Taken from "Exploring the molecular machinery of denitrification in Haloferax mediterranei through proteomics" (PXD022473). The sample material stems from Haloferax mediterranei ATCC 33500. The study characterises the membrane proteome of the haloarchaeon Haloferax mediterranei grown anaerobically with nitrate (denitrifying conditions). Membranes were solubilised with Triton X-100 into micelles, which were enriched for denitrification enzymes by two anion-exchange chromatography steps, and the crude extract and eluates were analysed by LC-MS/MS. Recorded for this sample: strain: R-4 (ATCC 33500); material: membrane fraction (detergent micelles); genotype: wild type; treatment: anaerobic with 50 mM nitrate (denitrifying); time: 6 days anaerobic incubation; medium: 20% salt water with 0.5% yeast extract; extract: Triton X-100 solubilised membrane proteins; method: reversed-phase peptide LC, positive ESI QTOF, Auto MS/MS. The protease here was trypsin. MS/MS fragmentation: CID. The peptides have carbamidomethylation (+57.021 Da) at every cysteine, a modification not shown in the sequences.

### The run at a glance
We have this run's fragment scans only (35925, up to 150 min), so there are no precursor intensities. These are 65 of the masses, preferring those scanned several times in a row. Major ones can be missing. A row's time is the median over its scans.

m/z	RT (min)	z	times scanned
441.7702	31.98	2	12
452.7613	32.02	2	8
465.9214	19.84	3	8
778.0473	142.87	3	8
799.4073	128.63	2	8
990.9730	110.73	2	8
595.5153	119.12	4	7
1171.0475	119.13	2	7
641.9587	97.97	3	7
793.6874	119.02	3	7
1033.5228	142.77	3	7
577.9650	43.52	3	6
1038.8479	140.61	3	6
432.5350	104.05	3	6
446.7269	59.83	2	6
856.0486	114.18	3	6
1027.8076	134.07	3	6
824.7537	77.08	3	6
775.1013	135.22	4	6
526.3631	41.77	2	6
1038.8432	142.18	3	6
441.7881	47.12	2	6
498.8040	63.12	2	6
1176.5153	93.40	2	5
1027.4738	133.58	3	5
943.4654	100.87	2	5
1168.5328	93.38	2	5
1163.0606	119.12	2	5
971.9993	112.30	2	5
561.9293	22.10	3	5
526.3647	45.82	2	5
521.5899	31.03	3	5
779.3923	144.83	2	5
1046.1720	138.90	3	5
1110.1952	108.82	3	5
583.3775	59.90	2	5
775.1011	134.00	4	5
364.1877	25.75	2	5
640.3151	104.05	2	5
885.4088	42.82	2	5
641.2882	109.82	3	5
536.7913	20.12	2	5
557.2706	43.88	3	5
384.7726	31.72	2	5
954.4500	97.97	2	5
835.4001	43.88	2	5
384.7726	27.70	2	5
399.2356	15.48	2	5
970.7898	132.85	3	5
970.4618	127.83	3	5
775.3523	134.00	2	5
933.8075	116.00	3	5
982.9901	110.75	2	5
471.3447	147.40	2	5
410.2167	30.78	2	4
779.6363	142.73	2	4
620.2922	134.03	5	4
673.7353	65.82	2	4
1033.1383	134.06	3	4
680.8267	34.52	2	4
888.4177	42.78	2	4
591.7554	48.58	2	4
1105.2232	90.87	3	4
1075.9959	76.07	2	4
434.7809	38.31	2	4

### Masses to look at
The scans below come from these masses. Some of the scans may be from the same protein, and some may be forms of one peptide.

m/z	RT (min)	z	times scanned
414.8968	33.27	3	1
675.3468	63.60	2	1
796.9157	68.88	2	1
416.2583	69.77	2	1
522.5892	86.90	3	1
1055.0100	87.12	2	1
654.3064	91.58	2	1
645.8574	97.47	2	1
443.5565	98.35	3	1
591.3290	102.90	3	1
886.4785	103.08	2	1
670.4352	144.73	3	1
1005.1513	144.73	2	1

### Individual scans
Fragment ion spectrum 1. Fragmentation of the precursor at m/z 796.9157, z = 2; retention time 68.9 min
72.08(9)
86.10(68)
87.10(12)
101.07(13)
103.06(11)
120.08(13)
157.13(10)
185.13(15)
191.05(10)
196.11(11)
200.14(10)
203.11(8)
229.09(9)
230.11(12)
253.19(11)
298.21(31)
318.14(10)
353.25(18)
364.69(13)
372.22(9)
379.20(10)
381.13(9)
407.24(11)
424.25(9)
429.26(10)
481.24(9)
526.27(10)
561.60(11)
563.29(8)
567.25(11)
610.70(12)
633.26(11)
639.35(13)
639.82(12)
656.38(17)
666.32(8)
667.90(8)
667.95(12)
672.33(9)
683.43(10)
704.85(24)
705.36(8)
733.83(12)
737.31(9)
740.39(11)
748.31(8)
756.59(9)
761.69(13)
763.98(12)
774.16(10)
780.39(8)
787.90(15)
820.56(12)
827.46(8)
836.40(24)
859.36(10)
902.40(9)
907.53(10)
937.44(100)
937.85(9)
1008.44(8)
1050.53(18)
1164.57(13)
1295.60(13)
Interpretation: LALMNITGTTDESVK
Assignment confidence: probable
Protein: Cobalamin biosynthesis protein (HFX_5057, I3R9I4)
Fragment assignments:
m/z 72.08: immonium V
m/z 86.10: immonium L/I
m/z 87.10: immonium L/I iso1
m/z 157.13: a2
m/z 185.13: b2
m/z 298.21: b3
m/z 429.26: b4
m/z 526.27: b5-NH3
m/z 639.35: b6-NH3
m/z 656.38: b6
m/z 704.85: y13^2
m/z 740.39: b7-NH3
m/z 787.90: parent-H2O^2
m/z 836.40: y8
m/z 937.44: y9
m/z 1050.53: y10
m/z 1164.57: y11
m/z 1295.60: y12

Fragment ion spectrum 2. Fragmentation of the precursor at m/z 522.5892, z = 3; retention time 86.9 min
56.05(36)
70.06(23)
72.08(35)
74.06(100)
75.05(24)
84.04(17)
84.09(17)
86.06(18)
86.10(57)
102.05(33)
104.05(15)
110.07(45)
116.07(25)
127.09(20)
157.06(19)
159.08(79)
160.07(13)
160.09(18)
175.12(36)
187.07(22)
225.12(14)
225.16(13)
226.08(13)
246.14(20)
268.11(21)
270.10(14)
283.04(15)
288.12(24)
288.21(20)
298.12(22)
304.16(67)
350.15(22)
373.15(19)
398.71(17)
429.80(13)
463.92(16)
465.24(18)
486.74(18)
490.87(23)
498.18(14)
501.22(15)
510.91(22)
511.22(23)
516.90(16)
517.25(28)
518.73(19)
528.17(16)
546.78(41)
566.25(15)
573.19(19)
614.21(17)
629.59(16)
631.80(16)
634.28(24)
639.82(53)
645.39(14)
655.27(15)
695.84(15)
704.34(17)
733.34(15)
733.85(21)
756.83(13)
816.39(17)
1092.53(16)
Interpretation: TGEWYLHLFDER
Assignment confidence: secure
Protein: Alpha-glucosidase (amy3, I3R3F0)
Fragment assignments:
m/z 74.06: a1
m/z 84.04: immonium E-H2O
m/z 86.10: immonium L/I
m/z 102.05: immonium E
m/z 110.07: immonium H
m/z 159.08: b2
m/z 175.12: y1
m/z 270.10: b3-H2O
m/z 288.12: b3
m/z 304.16: y2
m/z 350.15: internal-WY
m/z 373.15: internal-GEW
m/z 465.24: y7^2
m/z 516.90: parent-NH3^3
m/z 546.78: y8^2
m/z 566.25: y4
m/z 631.80: b10^2
m/z 639.82: y9^2
m/z 704.34: y10^2
m/z 816.39: y6
m/z 1092.53: y8

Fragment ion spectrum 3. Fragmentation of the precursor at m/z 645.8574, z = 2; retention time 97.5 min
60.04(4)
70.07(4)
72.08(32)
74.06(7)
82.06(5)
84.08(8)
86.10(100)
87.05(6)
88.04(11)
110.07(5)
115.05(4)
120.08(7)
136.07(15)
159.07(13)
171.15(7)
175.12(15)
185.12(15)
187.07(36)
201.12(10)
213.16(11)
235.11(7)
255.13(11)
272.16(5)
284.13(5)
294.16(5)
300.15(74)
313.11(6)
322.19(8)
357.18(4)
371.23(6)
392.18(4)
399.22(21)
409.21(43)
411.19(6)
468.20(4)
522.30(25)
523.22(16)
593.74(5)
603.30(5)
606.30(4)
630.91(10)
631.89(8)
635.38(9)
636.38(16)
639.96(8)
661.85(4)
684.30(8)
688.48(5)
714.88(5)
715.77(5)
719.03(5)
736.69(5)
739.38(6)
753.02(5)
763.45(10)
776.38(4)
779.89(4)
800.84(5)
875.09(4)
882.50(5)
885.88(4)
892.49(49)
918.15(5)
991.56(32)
Interpretation: DALVEQILSFR
Assignment confidence: secure
Protein: Ester cyclase (HFX_2752, I3R869)
Fragment assignments:
m/z 72.08: immonium V
m/z 86.10: immonium L/I
m/z 88.04: a1
m/z 159.07: a2
m/z 175.12: y1
m/z 187.07: b2
m/z 201.12: internal-LS
m/z 213.16: internal-LV
m/z 272.16: a3
m/z 300.15: b3
m/z 322.19: y2
m/z 357.18: internal-VEQ
m/z 399.22: b4
m/z 409.21: y3
m/z 522.30: y4
m/z 635.38: y5
m/z 763.45: y6
m/z 882.50: b8
m/z 892.49: y7
m/z 991.56: y8

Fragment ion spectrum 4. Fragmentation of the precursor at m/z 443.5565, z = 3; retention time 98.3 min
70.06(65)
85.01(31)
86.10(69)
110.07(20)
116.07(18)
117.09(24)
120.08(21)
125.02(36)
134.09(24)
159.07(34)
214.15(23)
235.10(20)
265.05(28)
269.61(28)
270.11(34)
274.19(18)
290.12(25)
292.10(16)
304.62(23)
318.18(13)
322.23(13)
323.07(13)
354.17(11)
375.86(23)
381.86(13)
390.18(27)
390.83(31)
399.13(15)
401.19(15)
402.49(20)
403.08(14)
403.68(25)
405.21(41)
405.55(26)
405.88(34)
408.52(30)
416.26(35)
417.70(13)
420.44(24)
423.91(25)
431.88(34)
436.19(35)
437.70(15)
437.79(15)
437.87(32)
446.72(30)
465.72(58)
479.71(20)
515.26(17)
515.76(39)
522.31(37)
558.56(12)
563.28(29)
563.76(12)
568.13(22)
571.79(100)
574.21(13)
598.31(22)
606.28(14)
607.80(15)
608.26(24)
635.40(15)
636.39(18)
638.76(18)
Interpretation: DALVEQILSFR and a calcium ion in place of two protons (+37.947 Da), position not fixed by the fragments
Assignment confidence: probable
Protein: Ester cyclase (HFX_2752, I3R869)
Fragment assignments:
m/z 86.10: immonium L/I
m/z 120.08: immonium F
m/z 159.07: a2
m/z 405.21: y10^3
m/z 437.87: parent-NH3^3
m/z 465.72: y7^2
m/z 515.26: y8^2
m/z 522.31: y4
m/z 563.28: y9-NH3^2
m/z 571.79: y9^2
m/z 598.31: y10-H2O^2
m/z 635.40: y5

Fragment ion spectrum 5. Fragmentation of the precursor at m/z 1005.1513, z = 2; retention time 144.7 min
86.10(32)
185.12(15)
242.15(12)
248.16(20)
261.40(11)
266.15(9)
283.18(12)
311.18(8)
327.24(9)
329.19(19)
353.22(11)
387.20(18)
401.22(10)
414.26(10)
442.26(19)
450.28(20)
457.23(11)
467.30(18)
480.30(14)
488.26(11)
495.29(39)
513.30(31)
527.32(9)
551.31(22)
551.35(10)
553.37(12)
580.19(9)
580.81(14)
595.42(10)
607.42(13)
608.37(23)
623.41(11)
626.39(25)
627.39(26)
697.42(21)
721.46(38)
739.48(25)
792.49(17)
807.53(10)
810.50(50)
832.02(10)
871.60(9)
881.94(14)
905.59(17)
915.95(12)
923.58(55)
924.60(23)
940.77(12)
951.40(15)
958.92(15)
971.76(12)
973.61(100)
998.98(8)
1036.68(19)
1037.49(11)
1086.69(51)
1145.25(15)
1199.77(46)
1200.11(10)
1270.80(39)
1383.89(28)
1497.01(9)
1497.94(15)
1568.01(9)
Interpretation: LAGTVALLALLPVIIFGVTK
Assignment confidence: secure
Protein: Oxidase (cbaE, I3R350)
Fragment assignments:
m/z 86.10: immonium L/I
m/z 242.15: b3
m/z 248.16: y2
m/z 442.26: b5
m/z 495.29: b6-H2O
m/z 513.30: b6
m/z 551.31: y5
m/z 608.37: b7-H2O
m/z 626.39: b7
m/z 627.39: y12-NH3^2
m/z 721.46: b8-H2O
m/z 739.48: b8
m/z 792.49: b9-H2O
m/z 810.50: b9
m/z 905.59: b10-H2O
m/z 923.58: b10
m/z 973.61: y9
m/z 1036.68: b11
m/z 1086.69: y10
m/z 1199.77: y11
m/z 1270.80: y12
m/z 1383.89: y13
m/z 1497.01: y14
m/z 1568.01: y15

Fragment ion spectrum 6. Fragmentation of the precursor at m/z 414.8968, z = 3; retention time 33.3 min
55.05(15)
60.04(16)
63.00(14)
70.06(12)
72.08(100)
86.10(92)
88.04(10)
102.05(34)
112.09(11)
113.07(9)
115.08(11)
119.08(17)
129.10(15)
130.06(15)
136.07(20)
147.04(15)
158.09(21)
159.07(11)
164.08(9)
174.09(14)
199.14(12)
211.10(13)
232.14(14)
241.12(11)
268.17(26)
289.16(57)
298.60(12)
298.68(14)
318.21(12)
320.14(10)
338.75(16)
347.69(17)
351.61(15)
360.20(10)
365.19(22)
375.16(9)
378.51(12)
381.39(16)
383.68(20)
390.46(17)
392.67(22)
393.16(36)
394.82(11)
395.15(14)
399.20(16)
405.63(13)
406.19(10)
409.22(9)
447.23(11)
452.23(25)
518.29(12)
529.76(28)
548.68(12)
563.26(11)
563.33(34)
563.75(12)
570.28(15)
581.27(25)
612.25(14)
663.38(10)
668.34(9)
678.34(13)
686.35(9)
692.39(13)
Interpretation: LNHVVVEYGGR
Assignment confidence: probable
Protein: Right-handed parallel beta-helix repeat-containing protein (HFX_6067, I3RAD4)
Fragment assignments:
m/z 72.08: immonium V
m/z 86.10: immonium L/I
m/z 102.05: immonium E
m/z 112.09: immonium R-NH3
m/z 136.07: immonium Y
m/z 158.09: y1-NH3
m/z 211.10: b2-NH3
m/z 232.14: y2
m/z 289.16: y3
m/z 365.19: b3
m/z 409.22: parent-NH3^3
m/z 447.23: b4-NH3
m/z 452.23: y4
m/z 563.26: y5-H2O
m/z 563.33: b5
m/z 581.27: y5

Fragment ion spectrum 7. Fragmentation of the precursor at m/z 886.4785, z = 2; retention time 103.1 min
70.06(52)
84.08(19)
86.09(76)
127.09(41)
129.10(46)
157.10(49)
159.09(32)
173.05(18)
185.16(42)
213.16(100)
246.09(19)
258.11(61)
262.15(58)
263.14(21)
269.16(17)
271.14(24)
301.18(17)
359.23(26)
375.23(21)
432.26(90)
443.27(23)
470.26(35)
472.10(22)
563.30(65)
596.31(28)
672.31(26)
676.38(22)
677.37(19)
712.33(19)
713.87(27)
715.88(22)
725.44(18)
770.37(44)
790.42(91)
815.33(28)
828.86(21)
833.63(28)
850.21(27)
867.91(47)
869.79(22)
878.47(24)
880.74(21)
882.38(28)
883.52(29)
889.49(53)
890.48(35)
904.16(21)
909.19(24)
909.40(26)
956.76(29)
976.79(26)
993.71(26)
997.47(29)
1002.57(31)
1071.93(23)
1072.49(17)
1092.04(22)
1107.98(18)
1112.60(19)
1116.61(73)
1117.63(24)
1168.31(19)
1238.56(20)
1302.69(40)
Interpretation: IVEQWNLVNLMGISR
Assignment confidence: secure
Protein: Ester cyclase (HFX_2752, I3R869)
Fragment assignments:
m/z 86.09: immonium L/I
m/z 185.16: a2
m/z 213.16: b2
m/z 262.15: y2
m/z 432.26: y4
m/z 470.26: b4
m/z 563.30: y5
m/z 676.38: y6
m/z 715.88: y12^2
m/z 770.37: b6
m/z 790.42: y7
m/z 889.49: y8
m/z 1002.57: y9
m/z 1116.61: y10
m/z 1302.69: y11

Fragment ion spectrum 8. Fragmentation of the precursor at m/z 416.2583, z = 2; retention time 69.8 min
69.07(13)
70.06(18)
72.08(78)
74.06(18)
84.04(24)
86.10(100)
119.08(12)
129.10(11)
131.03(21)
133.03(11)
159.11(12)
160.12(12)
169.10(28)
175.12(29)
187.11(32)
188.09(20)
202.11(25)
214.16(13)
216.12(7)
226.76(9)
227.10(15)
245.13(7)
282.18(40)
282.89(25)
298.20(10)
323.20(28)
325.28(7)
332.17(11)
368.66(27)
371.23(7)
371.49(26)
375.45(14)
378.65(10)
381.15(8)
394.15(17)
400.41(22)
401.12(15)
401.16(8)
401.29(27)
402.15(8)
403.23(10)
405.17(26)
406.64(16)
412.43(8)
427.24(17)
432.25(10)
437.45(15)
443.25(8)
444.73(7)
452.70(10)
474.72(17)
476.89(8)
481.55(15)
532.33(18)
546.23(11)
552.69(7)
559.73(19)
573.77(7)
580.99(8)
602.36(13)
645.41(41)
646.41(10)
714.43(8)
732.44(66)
Interpretation: VSLMLLR
Assignment confidence: secure
Protein: Dolichyl-phosphate beta-D-mannosyltransferase (wcaA, I3R6H5)
Fragment assignments:
m/z 72.08: immonium V
m/z 86.10: immonium L/I
m/z 159.11: a2
m/z 169.10: b2-H2O
m/z 175.12: y1
m/z 187.11: b2
m/z 282.18: b3-H2O
m/z 332.17: internal-SLM
m/z 401.29: y3
m/z 532.33: y4
m/z 645.41: y5
m/z 714.43: y6-H2O
m/z 732.44: y6

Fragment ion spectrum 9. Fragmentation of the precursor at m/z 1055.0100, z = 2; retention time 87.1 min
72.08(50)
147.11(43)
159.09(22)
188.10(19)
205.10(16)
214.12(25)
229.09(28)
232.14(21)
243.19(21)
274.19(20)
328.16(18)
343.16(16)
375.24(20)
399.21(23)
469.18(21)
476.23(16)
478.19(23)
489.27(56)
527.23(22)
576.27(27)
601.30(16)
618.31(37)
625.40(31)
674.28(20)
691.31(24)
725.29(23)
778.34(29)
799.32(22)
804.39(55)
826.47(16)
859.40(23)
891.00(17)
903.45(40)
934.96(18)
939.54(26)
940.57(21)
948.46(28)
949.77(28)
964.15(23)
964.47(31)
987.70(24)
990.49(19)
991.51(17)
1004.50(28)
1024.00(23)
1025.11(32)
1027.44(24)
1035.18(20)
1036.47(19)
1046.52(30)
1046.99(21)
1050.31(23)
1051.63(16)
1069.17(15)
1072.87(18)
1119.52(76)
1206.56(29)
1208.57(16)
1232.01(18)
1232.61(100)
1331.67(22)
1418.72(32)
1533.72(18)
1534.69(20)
Interpretation: unidentified

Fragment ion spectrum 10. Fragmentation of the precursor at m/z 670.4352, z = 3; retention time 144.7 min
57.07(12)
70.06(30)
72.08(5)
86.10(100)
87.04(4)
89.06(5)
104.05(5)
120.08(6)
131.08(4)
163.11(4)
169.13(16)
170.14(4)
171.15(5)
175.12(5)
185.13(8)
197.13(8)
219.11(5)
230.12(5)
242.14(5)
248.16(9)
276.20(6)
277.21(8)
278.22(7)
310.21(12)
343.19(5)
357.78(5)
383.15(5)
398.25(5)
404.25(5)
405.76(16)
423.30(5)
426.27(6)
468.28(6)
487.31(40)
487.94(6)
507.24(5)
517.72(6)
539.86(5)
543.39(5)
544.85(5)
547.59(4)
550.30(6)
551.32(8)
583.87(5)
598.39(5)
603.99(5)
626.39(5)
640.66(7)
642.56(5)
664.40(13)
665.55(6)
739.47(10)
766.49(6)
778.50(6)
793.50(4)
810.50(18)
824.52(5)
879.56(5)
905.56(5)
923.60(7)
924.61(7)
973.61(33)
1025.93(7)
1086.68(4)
Same neutral mass as scan 5, at another charge and at about the same time. Shared peaks include that scan's b7, b8, b9, b10, y2, y5, y9 and y10.
Interpretation: LAGTVALLALLPVIIFGVTK
Assignment confidence: secure
Protein: Oxidase (cbaE, I3R350)
Fragment assignments:
m/z 70.06: immonium P
m/z 72.08: immonium V
m/z 86.10: immonium L/I
m/z 120.08: immonium F
m/z 169.13: internal-PV-CO
m/z 170.14: internal-PV-CO iso1
m/z 185.13: b2
m/z 197.13: internal-PV
m/z 248.16: y2
m/z 310.21: internal-LPV
m/z 343.19: b4
m/z 404.25: y4
m/z 487.31: y9^2
m/z 551.32: y5
m/z 598.39: a7
m/z 626.39: b7
m/z 664.40: y6
m/z 739.47: b8
m/z 810.50: b9
m/z 923.60: b10
m/z 924.61: b10 iso1
m/z 973.61: y9
m/z 1086.68: y10

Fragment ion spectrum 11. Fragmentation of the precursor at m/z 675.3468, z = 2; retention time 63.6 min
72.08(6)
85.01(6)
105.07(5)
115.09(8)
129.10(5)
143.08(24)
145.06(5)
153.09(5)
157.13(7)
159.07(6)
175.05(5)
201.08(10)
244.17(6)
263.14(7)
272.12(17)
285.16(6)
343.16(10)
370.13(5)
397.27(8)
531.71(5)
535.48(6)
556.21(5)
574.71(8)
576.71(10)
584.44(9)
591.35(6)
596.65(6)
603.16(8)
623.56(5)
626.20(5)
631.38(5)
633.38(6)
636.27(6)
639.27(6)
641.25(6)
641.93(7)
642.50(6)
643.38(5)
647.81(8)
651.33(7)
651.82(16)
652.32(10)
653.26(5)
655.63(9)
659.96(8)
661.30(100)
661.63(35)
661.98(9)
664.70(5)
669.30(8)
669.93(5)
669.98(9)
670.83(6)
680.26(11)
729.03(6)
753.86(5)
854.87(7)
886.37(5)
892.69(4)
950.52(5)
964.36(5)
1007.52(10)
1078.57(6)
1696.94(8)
Interpretation: AAEAGYDVLALEK
Assignment confidence: probable
Protein: Electron transfer flavoprotein (fixC, I3R1J0)
Fragment assignments:
m/z 72.08: immonium V
m/z 115.09: a2
m/z 129.10: y1-H2O
m/z 143.08: b2
m/z 272.12: b3
m/z 343.16: b4
m/z 950.52: y8
m/z 1007.52: y9
m/z 1078.57: y10

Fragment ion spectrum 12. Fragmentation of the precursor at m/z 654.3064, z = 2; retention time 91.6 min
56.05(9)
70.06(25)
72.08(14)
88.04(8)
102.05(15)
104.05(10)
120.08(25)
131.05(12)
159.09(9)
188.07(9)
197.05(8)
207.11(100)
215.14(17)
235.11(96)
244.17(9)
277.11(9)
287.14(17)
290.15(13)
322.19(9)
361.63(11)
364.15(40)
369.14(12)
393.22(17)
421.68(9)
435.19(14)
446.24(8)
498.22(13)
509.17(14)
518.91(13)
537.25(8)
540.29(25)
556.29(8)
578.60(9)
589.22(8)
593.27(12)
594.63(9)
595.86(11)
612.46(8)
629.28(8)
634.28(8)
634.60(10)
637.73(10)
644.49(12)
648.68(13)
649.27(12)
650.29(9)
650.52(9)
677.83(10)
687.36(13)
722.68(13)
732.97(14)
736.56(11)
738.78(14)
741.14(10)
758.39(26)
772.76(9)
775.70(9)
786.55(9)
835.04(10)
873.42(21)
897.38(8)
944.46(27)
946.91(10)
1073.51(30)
Interpretation: SFEADAFFAFR
Assignment confidence: secure
Protein: Ester cyclase (HFX_2752, I3R869)
Fragment assignments:
m/z 88.04: immonium D
m/z 120.08: immonium F
m/z 207.11: a2
m/z 235.11: b2
m/z 322.19: y2
m/z 364.15: b3
m/z 393.22: y3
m/z 435.19: b4
m/z 537.25: y9^2
m/z 540.29: y4
m/z 687.36: y5
m/z 758.39: y6
m/z 873.42: y7
m/z 897.38: b8-H2O
m/z 944.46: y8
m/z 1073.51: y9

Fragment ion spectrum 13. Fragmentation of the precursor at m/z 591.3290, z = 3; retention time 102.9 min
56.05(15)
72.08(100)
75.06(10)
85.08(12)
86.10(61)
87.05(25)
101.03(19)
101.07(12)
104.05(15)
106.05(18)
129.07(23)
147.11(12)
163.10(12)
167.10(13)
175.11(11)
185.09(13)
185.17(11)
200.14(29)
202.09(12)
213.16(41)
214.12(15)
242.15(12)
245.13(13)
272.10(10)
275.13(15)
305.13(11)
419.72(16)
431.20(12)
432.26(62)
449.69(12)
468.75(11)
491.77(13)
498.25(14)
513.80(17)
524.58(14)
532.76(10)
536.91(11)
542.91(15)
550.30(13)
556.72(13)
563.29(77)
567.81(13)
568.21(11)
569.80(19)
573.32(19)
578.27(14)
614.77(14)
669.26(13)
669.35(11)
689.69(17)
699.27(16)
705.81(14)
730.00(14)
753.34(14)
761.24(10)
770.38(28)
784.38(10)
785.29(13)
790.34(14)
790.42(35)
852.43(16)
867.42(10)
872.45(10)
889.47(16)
Same neutral mass as scan 7, in a different charge state and at about the same time. Shared peaks include that scan's b2, b6, y4, y5 and y7.
Interpretation: IVEQWNLVNLMGISR
Assignment confidence: probable
Protein: Ester cyclase (HFX_2752, I3R869)
Fragment assignments:
m/z 72.08: immonium V
m/z 86.10: immonium L/I
m/z 87.05: immonium N
m/z 101.07: immonium Q
m/z 104.05: immonium M
m/z 185.17: a2
m/z 213.16: b2
m/z 432.26: y4
m/z 550.30: y10-NH3^2
m/z 563.29: y5
m/z 770.38: b6
m/z 790.42: y7
m/z 872.45: y8-NH3

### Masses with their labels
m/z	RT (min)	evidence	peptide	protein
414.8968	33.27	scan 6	LNHVVVEYGGR	Right-handed parallel beta-helix repeat-containing protein (I3RAD4)
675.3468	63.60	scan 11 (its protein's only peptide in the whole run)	AAEAGYDVLALEK	fixC (rests on one peptide)
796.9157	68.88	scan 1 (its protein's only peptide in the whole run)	LALMNITGTTDESVK	Cobalamin biosynthesis protein (I3R9I4) (rests on one peptide)
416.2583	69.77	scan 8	VSLMLLR	wcaA
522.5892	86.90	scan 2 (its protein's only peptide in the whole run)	TGEWYLHLFDER	amy3 (rests on one peptide)
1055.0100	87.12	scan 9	unlabelled	-
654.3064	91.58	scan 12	SFEADAFFAFR	Ester cyclase (I3R869)
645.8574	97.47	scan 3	DALVEQILSFR	Ester cyclase (I3R869)
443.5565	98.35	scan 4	DALVEQILSFR with a calcium ion in place of two protons (+37.947 Da); the site is not settled	Ester cyclase (I3R869)
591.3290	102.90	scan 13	IVEQWNLVNLMGISR	Ester cyclase (I3R869)
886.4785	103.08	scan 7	IVEQWNLVNLMGISR	Ester cyclase (I3R869)
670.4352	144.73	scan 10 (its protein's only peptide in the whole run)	LAGTVALLALLPVIIFGVTK	cbaE (rests on one peptide)
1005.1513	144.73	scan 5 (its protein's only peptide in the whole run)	LAGTVALLALLPVIIFGVTK	cbaE (rests on one peptide)

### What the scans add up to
- Scans 3, 4, 7, 12 and 13: 3 peptides of Ester cyclase (HFX_2752, I3R869). These scans cover residues 55-65, 108-118 and 124-138 of its 165 residues.